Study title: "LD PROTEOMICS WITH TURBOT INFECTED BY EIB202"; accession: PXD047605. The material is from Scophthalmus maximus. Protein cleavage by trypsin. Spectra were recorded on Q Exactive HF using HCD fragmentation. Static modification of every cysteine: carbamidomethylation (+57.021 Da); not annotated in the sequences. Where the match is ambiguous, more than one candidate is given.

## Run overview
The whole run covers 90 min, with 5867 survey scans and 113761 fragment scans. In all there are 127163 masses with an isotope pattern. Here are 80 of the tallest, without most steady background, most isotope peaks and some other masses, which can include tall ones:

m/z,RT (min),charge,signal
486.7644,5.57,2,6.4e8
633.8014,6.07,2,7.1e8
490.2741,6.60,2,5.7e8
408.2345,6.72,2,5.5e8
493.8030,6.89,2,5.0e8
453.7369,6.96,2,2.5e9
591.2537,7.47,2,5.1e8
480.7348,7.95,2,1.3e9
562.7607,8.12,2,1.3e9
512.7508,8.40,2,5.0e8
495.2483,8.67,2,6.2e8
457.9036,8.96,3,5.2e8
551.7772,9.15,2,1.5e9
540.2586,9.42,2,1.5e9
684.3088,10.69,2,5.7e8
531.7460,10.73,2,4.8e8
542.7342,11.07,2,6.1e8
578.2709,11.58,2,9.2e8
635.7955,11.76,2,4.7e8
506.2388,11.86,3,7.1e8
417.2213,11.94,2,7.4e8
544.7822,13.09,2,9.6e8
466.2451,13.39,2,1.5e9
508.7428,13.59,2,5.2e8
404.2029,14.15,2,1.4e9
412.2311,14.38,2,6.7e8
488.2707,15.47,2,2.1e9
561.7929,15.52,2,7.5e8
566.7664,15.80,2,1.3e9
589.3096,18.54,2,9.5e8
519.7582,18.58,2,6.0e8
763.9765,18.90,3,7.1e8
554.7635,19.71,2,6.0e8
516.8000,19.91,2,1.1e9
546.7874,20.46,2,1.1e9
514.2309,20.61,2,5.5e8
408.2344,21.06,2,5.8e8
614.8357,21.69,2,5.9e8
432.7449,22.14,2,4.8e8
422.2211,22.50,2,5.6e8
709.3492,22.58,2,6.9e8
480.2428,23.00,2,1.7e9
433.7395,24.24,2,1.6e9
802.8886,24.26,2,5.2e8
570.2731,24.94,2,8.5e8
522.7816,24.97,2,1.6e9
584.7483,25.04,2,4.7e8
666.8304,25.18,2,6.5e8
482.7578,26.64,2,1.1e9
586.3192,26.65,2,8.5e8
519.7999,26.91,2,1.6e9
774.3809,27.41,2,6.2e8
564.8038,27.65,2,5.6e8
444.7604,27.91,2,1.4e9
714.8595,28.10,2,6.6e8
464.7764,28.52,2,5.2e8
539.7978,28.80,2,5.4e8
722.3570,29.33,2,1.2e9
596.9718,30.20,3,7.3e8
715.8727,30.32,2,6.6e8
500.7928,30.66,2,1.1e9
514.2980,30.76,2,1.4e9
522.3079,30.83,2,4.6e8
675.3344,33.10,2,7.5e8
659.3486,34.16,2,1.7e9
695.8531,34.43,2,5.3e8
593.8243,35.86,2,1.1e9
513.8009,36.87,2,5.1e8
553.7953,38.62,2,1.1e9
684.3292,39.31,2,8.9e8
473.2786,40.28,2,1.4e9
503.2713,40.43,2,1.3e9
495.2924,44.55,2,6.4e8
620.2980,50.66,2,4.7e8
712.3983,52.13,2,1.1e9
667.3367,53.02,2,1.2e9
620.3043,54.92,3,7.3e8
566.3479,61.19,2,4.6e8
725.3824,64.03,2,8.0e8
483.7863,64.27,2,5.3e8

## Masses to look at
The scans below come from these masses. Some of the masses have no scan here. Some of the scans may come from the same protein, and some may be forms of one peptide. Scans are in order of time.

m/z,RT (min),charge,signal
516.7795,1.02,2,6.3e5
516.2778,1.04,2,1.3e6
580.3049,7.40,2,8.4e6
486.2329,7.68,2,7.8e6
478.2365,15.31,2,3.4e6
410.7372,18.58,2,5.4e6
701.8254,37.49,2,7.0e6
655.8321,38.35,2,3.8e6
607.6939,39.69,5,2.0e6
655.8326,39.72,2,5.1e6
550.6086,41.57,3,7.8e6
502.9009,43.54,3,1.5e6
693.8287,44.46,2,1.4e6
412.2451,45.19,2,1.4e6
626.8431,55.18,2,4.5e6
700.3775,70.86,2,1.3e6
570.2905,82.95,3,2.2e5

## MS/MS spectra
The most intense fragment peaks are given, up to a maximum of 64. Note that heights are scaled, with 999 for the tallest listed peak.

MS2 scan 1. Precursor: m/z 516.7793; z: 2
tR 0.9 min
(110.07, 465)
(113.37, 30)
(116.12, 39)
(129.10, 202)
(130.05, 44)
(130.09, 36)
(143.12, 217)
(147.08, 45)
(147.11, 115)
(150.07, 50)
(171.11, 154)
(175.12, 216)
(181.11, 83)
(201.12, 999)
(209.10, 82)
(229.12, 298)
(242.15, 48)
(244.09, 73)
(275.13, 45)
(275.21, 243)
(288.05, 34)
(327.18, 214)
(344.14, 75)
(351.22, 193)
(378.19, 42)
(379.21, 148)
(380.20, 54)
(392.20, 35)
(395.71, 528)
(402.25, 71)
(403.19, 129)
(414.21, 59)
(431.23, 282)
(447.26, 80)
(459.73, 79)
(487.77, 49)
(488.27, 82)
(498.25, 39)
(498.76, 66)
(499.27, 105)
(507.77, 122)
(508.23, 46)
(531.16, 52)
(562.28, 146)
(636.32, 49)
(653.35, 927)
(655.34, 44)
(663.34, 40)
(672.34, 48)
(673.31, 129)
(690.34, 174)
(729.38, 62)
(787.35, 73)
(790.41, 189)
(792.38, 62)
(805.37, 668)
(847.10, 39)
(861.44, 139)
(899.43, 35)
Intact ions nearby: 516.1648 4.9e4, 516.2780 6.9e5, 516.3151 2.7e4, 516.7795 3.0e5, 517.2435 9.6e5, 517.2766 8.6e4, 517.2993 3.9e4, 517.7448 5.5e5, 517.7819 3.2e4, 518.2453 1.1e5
Marked peaks: y1 at 175.12, y3 at 402.25, y5 at 653.35, y5^2 at 327.18, y6 at 790.41, y6^2 at 395.71, y7 at 861.44, y7^2 at 431.23, y8^2 at 487.77, b2 at 171.11, b3 at 242.15, b4 at 379.21, b7 at 729.38, y4-NH3 at 499.27, y5-NH3 at 636.32, a2 at 143.12, a4 at 351.22, p-NH3^2 at 507.77, int(AH-CO) at 181.11, int(AH) at 209.10, int(HH) at 275.13, imm(H) at 110.07, y8^2+i at 488.27
Top candidate: GLAHHNVQR at M+1
ID confidence: firm
Protein: Mitochondrial inner membrane protein Mpv17 (mpv17, A0A8D3DX98)

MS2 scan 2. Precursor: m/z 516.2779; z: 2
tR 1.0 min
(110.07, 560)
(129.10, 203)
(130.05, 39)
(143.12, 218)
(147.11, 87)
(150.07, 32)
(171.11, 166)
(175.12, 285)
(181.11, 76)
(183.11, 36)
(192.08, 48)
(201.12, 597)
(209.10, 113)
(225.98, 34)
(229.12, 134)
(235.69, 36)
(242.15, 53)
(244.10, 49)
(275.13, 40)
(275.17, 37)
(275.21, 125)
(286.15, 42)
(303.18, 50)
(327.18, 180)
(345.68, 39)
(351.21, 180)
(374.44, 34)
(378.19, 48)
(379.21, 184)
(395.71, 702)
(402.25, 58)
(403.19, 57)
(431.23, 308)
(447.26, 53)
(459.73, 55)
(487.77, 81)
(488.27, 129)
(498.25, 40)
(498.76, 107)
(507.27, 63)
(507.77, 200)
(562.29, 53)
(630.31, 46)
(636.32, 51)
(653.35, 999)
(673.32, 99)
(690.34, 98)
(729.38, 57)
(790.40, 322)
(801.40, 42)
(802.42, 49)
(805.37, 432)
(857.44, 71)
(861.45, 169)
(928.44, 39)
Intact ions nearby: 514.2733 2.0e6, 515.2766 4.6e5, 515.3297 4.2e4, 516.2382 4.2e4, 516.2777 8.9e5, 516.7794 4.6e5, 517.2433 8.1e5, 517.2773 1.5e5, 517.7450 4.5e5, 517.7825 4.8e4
Marked peaks: y1 at 175.12, y2 at 303.18, y3 at 402.25, y5 at 653.35, y5^2 at 327.18, y6 at 790.40, y6^2 at 395.71, y7 at 861.45, y7^2 at 431.23, y8^2 at 487.77, b2 at 171.11, b3 at 242.15, b4 at 379.21, b6 at 630.31, b7 at 729.38, b8 at 857.44, y2-NH3 at 286.15, y5-NH3 at 636.32, a2 at 143.12, a4 at 351.21, p-H2O^2 at 507.27, p-NH3^2 at 507.77, int(AH-CO) at 181.11, int(AH) at 209.10, int(HH) at 275.13, imm(H) at 110.07
Top candidate: GLAHHNVQR
ID confidence: firm
Protein: Mitochondrial inner membrane protein Mpv17 (mpv17, A0A8D3DX98)
Probable co-eluting peptide: DLDQDGDKK/2 at m/z 517.24, with y1 at 147.11, b2 at 229.12, y2 at 275.21, y4 at 447.26, y5 at 562.29, y6 at 690.34, y7 at 805.37

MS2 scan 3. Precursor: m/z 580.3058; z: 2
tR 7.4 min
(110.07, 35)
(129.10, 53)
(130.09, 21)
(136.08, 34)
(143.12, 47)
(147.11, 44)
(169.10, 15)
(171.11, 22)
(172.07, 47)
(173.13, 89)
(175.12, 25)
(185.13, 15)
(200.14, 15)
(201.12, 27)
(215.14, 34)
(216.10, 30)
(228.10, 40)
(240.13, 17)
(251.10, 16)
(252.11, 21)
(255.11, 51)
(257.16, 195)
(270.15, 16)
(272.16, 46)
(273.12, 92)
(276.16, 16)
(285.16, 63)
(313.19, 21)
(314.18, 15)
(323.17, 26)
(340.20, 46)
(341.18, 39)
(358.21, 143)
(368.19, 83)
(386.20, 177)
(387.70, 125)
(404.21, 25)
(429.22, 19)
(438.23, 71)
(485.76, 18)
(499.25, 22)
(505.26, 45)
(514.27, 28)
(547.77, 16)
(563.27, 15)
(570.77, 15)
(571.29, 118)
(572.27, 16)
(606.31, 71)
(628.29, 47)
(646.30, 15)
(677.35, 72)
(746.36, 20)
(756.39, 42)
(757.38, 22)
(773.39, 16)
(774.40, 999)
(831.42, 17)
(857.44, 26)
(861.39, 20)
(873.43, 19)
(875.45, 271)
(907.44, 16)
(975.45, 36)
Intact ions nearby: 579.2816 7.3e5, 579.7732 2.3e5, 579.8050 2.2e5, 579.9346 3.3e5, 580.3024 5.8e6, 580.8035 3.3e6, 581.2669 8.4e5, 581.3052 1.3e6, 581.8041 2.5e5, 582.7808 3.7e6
Marked peaks: y1 at 147.11, y2 at 276.16, y3 at 404.21, y4 at 505.26, y5 at 606.31, y6 at 677.35, y7 at 774.40, y7^2 at 387.70, y8 at 875.45, y8^2 at 438.23, b3 at 172.07, b4 at 285.16, b5 at 386.20, b9 at 756.39, y1-H2O at 129.10, y1-NH3 at 130.09, y8-H2O at 857.44, y8-H2O^2 at 429.22, y9-H2O^2 at 485.76, y10-H2O^2 at 514.27, b5-H2O at 368.19, a4 at 257.16, a5 at 358.21, p-H2O^2 at 571.29, int(GL-CO) at 143.12, int(PA) at 169.10, int(GL) at 171.11, int(LT) at 215.14, int(TPA) at 270.15, int(GLT) at 272.16, int(PATTQ) at 499.25, int(PATTQE) at 628.29
Top candidate: GGGLTPATTQEK
ID confidence: good
Protein: Death domain-associated protein 6 (F2P81_023031, A0A6A4RVC3)

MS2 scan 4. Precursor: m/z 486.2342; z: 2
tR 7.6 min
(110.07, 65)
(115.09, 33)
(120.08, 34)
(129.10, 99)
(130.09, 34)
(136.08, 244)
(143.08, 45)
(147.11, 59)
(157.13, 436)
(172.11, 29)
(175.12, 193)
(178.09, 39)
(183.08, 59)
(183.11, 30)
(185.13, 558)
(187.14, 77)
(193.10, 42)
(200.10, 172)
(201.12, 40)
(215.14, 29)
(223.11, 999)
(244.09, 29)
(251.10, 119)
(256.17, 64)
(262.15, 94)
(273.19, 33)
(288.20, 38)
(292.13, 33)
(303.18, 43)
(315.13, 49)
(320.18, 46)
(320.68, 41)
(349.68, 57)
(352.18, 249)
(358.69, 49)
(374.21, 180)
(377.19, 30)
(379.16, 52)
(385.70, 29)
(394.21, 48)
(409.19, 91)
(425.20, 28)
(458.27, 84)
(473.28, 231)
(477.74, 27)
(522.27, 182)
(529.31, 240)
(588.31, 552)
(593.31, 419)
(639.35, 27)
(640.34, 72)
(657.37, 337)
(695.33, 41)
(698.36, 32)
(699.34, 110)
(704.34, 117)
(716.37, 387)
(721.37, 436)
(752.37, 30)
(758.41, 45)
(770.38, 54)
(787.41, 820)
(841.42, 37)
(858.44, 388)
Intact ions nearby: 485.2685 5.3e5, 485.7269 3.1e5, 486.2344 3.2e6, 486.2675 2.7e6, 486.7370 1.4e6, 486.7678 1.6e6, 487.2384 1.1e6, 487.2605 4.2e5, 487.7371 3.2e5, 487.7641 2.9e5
Marked peaks: y1 at 175.12, y2 at 262.15, y3 at 409.19, y4 at 522.27, y5 at 593.31, y6 at 721.37, b2 at 251.10, b3 at 379.16, y4-CH4SO at 458.27, y5-CH4SO at 529.31, y6-CH4SO at 657.37, y6-NH3 at 704.34, y6-H2O^2 at 352.18, a2 at 223.11, imm(Y) at 136.08
Top candidate: SYQALM(+15.99)SR
ID confidence: firm
Protein: Mitochondrial inner membrane protein Mpv17 (mpv17, A0A8D3DX98)

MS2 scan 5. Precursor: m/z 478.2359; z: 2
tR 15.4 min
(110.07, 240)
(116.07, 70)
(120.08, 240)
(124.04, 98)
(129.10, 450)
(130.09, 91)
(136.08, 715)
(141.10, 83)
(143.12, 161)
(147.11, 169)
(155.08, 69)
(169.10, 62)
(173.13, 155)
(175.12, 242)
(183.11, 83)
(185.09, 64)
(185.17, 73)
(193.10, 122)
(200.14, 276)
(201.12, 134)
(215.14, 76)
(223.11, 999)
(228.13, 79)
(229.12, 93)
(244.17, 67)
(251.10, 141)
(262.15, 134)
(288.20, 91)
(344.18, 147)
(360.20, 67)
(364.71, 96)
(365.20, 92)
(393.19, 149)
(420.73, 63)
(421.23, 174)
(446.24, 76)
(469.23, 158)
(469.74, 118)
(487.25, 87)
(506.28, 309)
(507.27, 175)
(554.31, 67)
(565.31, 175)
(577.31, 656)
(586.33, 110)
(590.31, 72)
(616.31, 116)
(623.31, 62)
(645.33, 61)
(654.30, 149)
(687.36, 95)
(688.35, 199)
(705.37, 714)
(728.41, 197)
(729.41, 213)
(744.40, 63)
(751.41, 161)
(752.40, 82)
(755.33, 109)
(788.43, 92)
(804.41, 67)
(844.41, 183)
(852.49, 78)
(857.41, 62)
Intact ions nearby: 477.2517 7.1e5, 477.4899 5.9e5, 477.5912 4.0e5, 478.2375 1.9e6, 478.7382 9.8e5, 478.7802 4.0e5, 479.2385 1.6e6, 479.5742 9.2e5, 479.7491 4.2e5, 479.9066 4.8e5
Compared with scan 4, this peptide measures about 16.00 Da lighter. Shared peaks include that scan's b2, y1 and y2. Moved by the same mass: scan 4's y3 to 393.19, y4 to 506.28, y5 to 577.31, y6 to 705.37.
Marked peaks: y1 at 175.12, y2 at 262.15, y3 at 393.19, y4 at 506.28, y5 at 577.31, y6 at 705.37, b2 at 251.10, y6-H2O at 687.36, y6-NH3 at 688.35, y6-H2O^2 at 344.18, a2 at 223.11, p-H2O^2 at 469.23, imm(Y) at 136.08
Top candidate: SYQALMSR
ID confidence: good
Protein: Mitochondrial inner membrane protein Mpv17 (mpv17, A0A8D3DX98)

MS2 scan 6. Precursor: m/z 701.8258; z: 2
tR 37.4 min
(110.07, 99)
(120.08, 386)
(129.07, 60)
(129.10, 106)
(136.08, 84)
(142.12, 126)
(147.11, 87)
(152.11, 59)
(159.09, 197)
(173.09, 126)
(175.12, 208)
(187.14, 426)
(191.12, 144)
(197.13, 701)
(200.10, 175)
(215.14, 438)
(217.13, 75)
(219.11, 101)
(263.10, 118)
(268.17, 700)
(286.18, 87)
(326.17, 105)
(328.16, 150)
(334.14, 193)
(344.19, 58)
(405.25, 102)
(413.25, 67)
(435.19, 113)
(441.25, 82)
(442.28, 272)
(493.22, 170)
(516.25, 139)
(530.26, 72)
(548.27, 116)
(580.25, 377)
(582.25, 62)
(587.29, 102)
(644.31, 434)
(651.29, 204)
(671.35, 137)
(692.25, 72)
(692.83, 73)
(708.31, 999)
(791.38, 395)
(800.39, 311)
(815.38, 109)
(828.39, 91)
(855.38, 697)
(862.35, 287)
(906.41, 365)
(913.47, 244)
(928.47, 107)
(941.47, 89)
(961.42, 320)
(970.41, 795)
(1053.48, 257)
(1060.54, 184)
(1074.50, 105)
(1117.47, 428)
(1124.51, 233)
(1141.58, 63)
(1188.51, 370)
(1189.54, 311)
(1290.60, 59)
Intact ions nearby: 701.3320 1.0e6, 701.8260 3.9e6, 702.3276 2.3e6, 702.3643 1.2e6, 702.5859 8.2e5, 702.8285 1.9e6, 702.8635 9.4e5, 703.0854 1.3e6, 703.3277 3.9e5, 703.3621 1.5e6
Marked peaks: y1 at 175.12, y4 at 493.22, y5 at 580.25, y6 at 651.29, y7 at 708.31, y8 at 855.38, y9 at 970.41, y10 at 1117.47, y11 at 1188.51, b2 at 215.14, b3 at 286.18, b5 at 548.27, y5-CH4SO at 516.25, y6-CH4SO at 587.29, y7-CH4SO at 644.31, y8-CH4SO at 791.38, y9-CH4SO at 906.41, y10-CH4SO at 1053.48, y11-CH4SO at 1124.51, b2-H2O at 197.13, b3-H2O at 268.17, b5-H2O at 530.26, a2 at 187.14, int(GA) at 129.07, int(TA) at 173.09, int(AF-CO) at 191.12, int(AF) at 219.11, int(FD) at 263.10, int(AFD) at 334.14, int(TAFD) at 435.19, imm(F) at 120.08
Top candidate: LTAFDFGASGNM(+15.99)R
ID confidence: firm
Protein: Lipase, gastric (lipf, A0A8D3ARG5)
Probable co-eluting peptide: LTEFLENDPAVR/2 at m/z 702.36, with y4 at 442.28, y6 at 671.35, y7 at 800.39, y8 at 913.47, y9 at 1060.54

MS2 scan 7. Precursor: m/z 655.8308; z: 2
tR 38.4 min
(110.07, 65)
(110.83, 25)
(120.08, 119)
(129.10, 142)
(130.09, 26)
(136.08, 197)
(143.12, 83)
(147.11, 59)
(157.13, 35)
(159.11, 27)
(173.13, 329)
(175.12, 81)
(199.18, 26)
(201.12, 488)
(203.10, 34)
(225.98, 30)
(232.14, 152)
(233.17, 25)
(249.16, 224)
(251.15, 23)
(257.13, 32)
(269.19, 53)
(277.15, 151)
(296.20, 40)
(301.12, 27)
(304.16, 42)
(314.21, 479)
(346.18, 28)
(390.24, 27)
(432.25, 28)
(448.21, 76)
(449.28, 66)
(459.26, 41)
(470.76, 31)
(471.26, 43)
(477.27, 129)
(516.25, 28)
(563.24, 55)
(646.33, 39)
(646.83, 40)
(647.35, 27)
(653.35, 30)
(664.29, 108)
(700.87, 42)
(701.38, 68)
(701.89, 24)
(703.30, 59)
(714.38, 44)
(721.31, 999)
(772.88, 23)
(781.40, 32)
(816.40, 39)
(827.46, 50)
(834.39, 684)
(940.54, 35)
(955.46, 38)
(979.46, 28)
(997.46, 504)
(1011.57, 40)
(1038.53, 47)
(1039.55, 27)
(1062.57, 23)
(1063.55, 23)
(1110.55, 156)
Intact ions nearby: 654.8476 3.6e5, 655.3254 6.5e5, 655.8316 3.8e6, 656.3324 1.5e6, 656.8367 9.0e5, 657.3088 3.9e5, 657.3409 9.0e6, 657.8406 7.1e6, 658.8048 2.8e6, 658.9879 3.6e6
Marked peaks: y1 at 175.12, y2 at 232.14, y4 at 448.21, y5 at 563.24, y6 at 664.29, y7 at 721.31, y8 at 834.39, y9 at 997.46, y10 at 1110.55, b2 at 201.12, b3 at 314.21, b4 at 477.27, y7-H2O at 703.30, b3-H2O at 296.20, b4-H2O at 459.26, a2 at 173.13, a4 at 449.28, p-H2O^2 at 646.83, int(LY-CO) at 249.16, int(LY) at 277.15, int(LLY) at 390.24, imm(Y) at 136.08
Top candidate: SLLYIGTDTN(+0.98)GR
ID confidence: good
Protein: Death domain-associated protein 6 (F2P81_023031, A0A6A4RVC3)

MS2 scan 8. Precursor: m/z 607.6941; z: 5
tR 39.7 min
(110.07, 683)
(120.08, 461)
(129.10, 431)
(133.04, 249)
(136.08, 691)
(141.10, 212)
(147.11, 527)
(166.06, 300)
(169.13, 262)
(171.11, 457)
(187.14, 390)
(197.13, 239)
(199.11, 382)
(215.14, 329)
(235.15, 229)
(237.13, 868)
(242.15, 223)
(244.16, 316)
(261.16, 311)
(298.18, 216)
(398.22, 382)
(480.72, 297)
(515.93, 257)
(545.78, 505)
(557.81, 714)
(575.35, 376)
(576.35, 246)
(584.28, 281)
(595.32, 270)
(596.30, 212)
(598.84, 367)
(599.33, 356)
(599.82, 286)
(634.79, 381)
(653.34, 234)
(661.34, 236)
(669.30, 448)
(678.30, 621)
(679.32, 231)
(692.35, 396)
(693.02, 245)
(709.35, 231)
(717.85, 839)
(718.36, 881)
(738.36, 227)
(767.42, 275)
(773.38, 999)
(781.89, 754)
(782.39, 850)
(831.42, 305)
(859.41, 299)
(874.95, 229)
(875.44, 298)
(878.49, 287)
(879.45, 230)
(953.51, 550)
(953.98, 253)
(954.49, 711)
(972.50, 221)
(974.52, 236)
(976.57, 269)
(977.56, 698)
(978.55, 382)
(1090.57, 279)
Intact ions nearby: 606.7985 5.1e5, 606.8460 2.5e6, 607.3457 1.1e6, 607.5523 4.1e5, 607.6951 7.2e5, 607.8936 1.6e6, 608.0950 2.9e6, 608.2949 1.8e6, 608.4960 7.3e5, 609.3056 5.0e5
Marked peaks: y1 at 147.11, y3 at 261.16, y4 at 398.22, y8 at 767.42, y9 at 953.51, y10 at 1090.57, y10^2 at 545.78, y11^2 at 595.32, y13^2 at 717.85, y14^2 at 781.89, y15^2 at 831.42, y16^2 at 874.95, y18^2 at 953.98, y20^3 at 692.35, b2 at 199.11, b3 at 298.18, b8^2 at 480.72, y1-H2O at 129.10, y13-NH3^2 at 709.35, y14-NH3^2 at 773.38, b7-H2O at 782.39, b11-H2O^2 at 584.28, b12-H2O^2 at 634.79, b13-H2O^2 at 678.30, a2 at 171.11, int(PV-CO) at 169.13, int(PV) at 197.13, int(VH) at 237.13, imm(H) at 110.07, imm(C(cam)) at 133.04, imm(Y) at 136.08, y13^2+i at 718.36, y16^2+i at 875.44
Top candidate: TPVYTTHCPAGTSVQNMVHWAQAVHGGK
ID confidence: firm
Protein: Lipase, gastric (lipf, A0A8D3ARG5)

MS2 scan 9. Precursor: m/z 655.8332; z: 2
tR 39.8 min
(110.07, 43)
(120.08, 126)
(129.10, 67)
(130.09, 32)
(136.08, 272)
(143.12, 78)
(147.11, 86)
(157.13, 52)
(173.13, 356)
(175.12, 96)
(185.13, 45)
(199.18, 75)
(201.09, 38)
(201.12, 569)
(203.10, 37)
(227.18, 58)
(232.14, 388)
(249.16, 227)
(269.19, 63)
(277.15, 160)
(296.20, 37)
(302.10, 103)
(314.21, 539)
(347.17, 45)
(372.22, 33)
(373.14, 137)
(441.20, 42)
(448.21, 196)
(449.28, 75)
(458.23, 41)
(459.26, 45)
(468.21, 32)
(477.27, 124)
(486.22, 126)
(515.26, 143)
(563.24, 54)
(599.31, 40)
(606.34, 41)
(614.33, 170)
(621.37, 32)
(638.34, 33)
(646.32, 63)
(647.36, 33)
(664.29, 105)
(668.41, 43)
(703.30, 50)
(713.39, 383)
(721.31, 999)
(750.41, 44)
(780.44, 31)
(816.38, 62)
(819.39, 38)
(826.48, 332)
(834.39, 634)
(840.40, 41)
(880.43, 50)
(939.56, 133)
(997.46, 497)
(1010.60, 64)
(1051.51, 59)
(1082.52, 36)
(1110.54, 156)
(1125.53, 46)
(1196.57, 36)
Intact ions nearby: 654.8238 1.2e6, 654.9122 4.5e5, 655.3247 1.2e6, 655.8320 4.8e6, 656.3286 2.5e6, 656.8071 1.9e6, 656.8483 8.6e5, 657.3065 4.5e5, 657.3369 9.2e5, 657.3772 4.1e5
Same precursor as scan 7. Recurring here: scan 7's y1, y2, y4, y6, y7, y8, y9 and y10.
Marked peaks: y1 at 175.12, y2 at 232.14, y3 at 347.17, y4 at 448.21, y6 at 664.29, y7 at 721.31, y8 at 834.39, y9 at 997.46, y10 at 1110.54, b2 at 201.12, b3 at 314.21, b4 at 477.27, y7-H2O at 703.30, y8-H2O at 816.38, b3-H2O at 296.20, b4-H2O at 459.26, a2 at 173.13, int(LL-CO) at 199.18, int(LL) at 227.18, int(LY-CO) at 249.16, int(LY) at 277.15, imm(Y) at 136.08
Top candidate: SLLYIGTDTN(+0.98)GR
ID confidence: firm
Protein: Death domain-associated protein 6 (F2P81_023031, A0A6A4RVC3)

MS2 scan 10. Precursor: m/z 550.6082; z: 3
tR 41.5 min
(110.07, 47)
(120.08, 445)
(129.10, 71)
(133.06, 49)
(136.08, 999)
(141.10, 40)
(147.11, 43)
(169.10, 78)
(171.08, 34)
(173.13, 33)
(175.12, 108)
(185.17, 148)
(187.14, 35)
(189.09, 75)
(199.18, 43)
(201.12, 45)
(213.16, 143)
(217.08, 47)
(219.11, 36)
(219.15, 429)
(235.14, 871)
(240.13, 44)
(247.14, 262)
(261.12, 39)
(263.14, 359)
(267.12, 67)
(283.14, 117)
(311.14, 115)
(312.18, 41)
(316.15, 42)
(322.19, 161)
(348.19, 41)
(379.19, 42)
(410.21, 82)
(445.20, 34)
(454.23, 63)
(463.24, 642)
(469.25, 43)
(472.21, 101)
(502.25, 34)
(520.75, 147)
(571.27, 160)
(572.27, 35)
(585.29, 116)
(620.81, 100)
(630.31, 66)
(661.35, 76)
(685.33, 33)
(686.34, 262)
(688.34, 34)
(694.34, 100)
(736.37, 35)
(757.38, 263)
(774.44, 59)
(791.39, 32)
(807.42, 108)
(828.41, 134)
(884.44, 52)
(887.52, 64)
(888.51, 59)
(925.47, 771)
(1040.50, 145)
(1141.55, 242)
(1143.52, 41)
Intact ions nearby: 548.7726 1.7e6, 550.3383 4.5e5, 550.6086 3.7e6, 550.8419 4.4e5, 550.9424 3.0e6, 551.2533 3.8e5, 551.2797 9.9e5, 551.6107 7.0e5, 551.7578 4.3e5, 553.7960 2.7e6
Marked peaks: y1 at 175.12, y2 at 312.18, y3 at 472.21, y4 at 585.29, y5 at 686.34, y6 at 757.38, y6^2 at 379.19, y7 at 828.41, y8 at 925.47, y8^2 at 463.24, y9 at 1040.50, y9^2 at 520.75, y10 at 1141.55, y10^2 at 571.27, y11^2 at 620.81, y12^2 at 694.34, b2 at 263.14, b3 at 410.21, y8-H2O^2 at 454.23, a2 at 235.14, int(PA-CO) at 141.10, int(PA) at 169.10, int(VT-CO) at 173.13, int(VT) at 201.12, int(FV-CO) at 219.15, int(PAA) at 240.13, int(FV) at 247.14, int(YF-CO) at 283.14, int(YF) at 311.14, int(VTD) at 316.15, int(FVT) at 348.19, imm(H) at 110.07, imm(F) at 120.08, imm(Y) at 136.08
Top candidate: VYFVTDPAATLCHR
ID confidence: firm
Protein: Death domain-associated protein 6 (F2P81_023031, A0A6A4RVC3)

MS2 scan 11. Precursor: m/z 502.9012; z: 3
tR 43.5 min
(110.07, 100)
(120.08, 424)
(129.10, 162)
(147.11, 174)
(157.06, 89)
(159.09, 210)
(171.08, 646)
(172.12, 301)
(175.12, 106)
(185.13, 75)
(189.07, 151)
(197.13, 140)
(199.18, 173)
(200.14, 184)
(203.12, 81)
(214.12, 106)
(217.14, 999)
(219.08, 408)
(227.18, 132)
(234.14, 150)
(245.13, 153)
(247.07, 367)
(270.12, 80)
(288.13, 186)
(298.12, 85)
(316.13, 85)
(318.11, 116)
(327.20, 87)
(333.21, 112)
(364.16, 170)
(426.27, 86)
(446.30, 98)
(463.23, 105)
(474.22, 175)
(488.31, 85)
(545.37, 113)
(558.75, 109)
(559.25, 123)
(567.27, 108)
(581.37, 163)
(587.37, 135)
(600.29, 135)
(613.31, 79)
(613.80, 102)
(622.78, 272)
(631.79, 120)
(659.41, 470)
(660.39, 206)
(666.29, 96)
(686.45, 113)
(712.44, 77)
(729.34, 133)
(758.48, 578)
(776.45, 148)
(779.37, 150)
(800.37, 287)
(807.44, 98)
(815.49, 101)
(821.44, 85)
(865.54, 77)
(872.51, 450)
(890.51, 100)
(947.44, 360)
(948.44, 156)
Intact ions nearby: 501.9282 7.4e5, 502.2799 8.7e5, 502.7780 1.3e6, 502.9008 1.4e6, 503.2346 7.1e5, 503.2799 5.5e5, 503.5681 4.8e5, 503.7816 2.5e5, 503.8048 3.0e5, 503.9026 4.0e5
Marked peaks: y1 at 147.11, y3 at 364.16, y4 at 463.23, y5 at 600.29, y6 at 729.34, y7 at 800.37, y8 at 947.44, y8^2 at 474.22, y9^2 at 567.27, y10^2 at 631.79, b2 at 245.13, y1-H2O at 129.10, y9-NH3^2 at 558.75, y10-H2O^2 at 622.78, a2 at 217.14, imm(H) at 110.07, imm(F) at 120.08, imm(W) at 159.09
Top candidate: MIEWFAEHVCGK
ID confidence: firm
Protein: Lipase, gastric (lipf, A0A8D3ARG5)

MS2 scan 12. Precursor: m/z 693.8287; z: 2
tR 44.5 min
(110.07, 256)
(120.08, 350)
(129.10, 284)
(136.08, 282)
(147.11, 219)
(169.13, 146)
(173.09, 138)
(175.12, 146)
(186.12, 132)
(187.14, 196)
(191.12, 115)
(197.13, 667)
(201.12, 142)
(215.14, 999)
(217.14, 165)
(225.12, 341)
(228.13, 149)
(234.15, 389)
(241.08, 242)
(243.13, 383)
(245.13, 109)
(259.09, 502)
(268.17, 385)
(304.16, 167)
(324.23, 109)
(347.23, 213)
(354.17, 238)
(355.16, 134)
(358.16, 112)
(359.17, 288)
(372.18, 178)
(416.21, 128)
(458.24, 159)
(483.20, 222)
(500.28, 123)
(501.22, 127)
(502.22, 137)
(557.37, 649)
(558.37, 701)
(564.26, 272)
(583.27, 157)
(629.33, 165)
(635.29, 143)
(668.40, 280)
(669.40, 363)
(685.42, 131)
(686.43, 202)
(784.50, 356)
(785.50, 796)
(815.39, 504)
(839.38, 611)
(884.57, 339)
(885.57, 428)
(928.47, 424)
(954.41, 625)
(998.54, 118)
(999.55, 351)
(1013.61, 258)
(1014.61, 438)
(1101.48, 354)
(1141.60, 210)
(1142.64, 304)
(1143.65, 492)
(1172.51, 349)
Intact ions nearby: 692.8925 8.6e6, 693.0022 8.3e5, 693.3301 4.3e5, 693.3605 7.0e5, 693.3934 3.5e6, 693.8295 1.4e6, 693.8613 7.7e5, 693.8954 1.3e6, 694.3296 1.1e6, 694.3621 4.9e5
Against scan 6, this peptide measures about 15.99 Da lighter. Shared peaks include scan 6's b2 and y1. Shifted by that mass: that scan's y5 to 564.26, y6 to 635.29, y8 to 839.38, y9 to 954.41, y10 to 1101.48.
Marked peaks: y1 at 175.12, y5 at 564.26, y6 at 635.29, y8 at 839.38, y9 at 954.41, y10 at 1101.48, y11 at 1172.51, b2 at 215.14, b2-H2O at 197.13, b3-H2O at 268.17, a2 at 187.14, imm(F) at 120.08
Top candidate: LTAFDFGASGNMR
ID confidence: firm
Protein: Lipase, gastric (lipf, A0A8D3ARG5)
Probable co-eluting peptide: ELEEVVQPIISK/2 at m/z 692.39, with y1 at 147.11, y2 at 234.15, b2 at 243.13, y3 at 347.23, b3 at 372.18, b4 at 501.22, y5 at 557.37, y7 at 784.50

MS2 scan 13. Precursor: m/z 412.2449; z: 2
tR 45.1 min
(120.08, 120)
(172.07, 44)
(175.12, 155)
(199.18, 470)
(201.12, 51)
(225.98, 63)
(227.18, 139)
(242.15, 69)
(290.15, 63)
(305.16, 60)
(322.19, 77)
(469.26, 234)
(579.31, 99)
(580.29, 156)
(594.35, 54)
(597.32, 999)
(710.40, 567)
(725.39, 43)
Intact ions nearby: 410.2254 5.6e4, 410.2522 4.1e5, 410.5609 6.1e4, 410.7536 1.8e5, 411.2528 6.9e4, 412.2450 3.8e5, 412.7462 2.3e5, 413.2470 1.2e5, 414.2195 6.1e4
Marked peaks: y1 at 175.12, y2 at 322.19, y5 at 597.32, y6 at 710.40, b2 at 227.18, y2-NH3 at 305.16, y5-NH3 at 580.29, a2 at 199.18, imm(F) at 120.08
Top candidate: LIAFGFR
ID confidence: fair
Protein: Voltage-dependent T-type calcium channel subunit alpha (SMAX5B_020983, A0A2U9CQF0), if the peptide is right

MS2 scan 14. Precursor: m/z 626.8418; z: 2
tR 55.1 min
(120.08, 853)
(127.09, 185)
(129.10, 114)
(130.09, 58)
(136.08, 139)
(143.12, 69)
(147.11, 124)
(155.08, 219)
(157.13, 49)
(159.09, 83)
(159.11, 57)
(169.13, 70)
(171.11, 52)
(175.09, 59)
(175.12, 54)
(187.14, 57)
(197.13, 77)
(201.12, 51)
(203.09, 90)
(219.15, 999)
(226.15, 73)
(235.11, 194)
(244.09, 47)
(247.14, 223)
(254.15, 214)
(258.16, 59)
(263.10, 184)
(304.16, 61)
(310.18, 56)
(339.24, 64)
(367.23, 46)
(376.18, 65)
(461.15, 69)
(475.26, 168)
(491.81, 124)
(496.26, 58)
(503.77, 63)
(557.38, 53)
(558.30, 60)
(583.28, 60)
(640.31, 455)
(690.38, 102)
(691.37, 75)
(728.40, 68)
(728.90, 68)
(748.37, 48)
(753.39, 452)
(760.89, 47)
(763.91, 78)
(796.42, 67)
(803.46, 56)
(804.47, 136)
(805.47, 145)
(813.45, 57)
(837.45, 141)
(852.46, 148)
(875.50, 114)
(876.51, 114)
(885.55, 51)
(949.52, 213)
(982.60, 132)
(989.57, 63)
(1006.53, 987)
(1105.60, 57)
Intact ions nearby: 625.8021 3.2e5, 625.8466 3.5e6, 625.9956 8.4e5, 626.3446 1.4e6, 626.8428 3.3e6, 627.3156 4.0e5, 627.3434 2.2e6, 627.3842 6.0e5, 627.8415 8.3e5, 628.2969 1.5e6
Marked peaks: y1 at 147.11, y2 at 310.18, y3 at 496.26, y4 at 583.28, y5 at 640.31, y6 at 753.39, y7 at 852.46, y8 at 949.52, y8^2 at 475.26, y9 at 1006.53, y9^2 at 503.77, y10 at 1105.60, b2 at 247.14, b3 at 304.16, y1-H2O at 129.10, y1-NH3 at 130.09, a2 at 219.15, int(GP-CO) at 127.09, int(IG-CO) at 143.12, int(GP) at 155.08, int(PV-CO) at 169.13, int(IG) at 171.11, int(PV) at 197.13, int(VGP) at 254.15, int(GPVI) at 367.23, imm(F) at 120.08, imm(Y) at 136.08, imm(W) at 159.09
Top candidate: FVGPVIGSWYK
ID confidence: firm
Protein: Mitochondrial inner membrane protein Mpv17 (mpv17, A0A8D3DX98)

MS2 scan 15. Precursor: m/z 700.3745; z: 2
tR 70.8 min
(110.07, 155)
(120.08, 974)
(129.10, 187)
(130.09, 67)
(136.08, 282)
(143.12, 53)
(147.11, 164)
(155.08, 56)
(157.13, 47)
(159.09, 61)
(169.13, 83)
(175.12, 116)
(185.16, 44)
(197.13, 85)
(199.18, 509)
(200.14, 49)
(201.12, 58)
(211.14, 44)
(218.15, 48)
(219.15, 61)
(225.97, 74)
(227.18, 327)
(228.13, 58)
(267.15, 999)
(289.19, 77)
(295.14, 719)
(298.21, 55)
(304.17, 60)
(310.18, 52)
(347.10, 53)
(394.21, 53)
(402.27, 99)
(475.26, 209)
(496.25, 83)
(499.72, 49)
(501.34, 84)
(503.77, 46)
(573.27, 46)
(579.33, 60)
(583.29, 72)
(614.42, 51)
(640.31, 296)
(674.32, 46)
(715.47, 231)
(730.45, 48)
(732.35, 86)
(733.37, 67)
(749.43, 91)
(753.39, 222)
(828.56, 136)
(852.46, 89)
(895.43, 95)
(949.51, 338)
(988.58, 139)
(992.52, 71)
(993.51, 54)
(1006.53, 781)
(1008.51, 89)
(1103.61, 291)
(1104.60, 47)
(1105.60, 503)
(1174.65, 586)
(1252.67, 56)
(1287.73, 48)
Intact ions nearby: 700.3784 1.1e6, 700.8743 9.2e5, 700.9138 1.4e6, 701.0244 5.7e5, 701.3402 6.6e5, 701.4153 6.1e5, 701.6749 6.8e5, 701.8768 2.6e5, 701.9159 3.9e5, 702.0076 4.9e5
Relative to scan 14, the neutral mass is about 147.07 Da heavier. Shared peaks include scan 14's y5, y6, y7, y8, y8^2, y9, y9^2 and y10. Moved by the same mass: scan 14's b2 to 394.21 (b3 here).
Marked peaks: y1 at 147.11, y2 at 310.18, y3 at 496.25, y4 at 583.29, y5 at 640.31, y6 at 753.39, y7 at 852.46, y8 at 949.51, y8^2 at 475.26, y9 at 1006.53, y9^2 at 503.77, y10 at 1105.60, y11 at 1252.67, b2 at 295.14, b3 at 394.21, y1-H2O at 129.10, y1-NH3 at 130.09, a2 at 267.15, int(GP) at 155.08, int(PV-CO) at 169.13, int(PV) at 197.13, int(FVG) at 304.17, imm(F) at 120.08, imm(Y) at 136.08, imm(W) at 159.09
Top candidate: FFVGPVIGSWYK
ID confidence: firm
Protein: Mitochondrial inner membrane protein Mpv17 (mpv17, A0A8D3DX98)

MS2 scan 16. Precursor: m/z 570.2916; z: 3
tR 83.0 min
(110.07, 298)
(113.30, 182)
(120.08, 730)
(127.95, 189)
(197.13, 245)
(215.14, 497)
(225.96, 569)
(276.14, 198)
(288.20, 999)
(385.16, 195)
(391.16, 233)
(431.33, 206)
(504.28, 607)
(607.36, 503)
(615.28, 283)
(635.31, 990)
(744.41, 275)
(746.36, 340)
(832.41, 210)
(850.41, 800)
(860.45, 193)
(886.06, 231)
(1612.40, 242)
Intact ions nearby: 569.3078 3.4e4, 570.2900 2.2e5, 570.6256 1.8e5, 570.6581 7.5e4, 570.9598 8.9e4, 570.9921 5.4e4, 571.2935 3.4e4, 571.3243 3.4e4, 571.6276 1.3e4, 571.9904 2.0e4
Marked peaks: y2 at 288.20, y4 at 504.28, y5 at 635.31, y7 at 850.41, b6 at 746.36, y7-H2O at 832.41, b5-H2O at 615.28, a2 at 215.14, int(FQD) at 391.16, imm(F) at 120.08
Top candidate: ELFQDLLSQMTDLR
ID confidence: good
Protein: Spartin (F2P81_016760, A0A6A4SBL4)

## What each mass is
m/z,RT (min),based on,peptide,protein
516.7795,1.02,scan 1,GLAHHNVQR at M+1,mpv17
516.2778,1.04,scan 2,GLAHHNVQR,mpv17
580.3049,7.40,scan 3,GGGLTPATTQEK,Death domain-associated protein 6 (A0A6A4RVC3)
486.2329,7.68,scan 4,SYQALM(+15.99)SR,mpv17
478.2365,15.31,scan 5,SYQALMSR,mpv17
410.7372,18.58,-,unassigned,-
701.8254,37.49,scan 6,LTAFDFGASGNM(+15.99)R,lipf
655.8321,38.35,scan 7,SLLYIGTDTN(+0.98)GR,Death domain-associated protein 6 (A0A6A4RVC3)
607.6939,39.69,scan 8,TPVYTTHCPAGTSVQNMVHWAQAVHGGK,lipf
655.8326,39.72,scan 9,SLLYIGTDTN(+0.98)GR,Death domain-associated protein 6 (A0A6A4RVC3)
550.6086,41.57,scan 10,VYFVTDPAATLCHR,Death domain-associated protein 6 (A0A6A4RVC3)
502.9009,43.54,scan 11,MIEWFAEHVCGK,lipf
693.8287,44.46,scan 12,LTAFDFGASGNMR,lipf
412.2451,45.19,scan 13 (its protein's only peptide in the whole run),LIAFGFR (uncertain),"Voltage-dependent T-type calcium channel subunit alpha (A0A2U9CQF0), if the peptide is right (rests on one peptide)"
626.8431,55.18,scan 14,FVGPVIGSWYK,mpv17
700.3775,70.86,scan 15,FFVGPVIGSWYK,mpv17
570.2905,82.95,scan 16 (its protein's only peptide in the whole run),ELFQDLLSQMTDLR,Spartin (A0A6A4SBL4) (rests on one peptide)

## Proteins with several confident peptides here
- Scans 1, 2, 4, 5, 14 and 15: 4 peptides of Mitochondrial inner membrane protein Mpv17 (mpv17, A0A8D3DX98). These scans cover residues 8-15, 44-52 and 62-73 of its 214 residues.
- Scans 3, 7, 9 and 10: 3 peptides of Death domain-associated protein 6 (F2P81_023031, A0A6A4RVC3). These scans cover residues 44-67 and 83-96 of its 1174 residues.
- Scans 6, 8, 11 and 12: 3 peptides of Lipase, gastric (lipf, A0A8D3ARG5). These scans cover residues 288-299 and 326-366 of its 447 residues.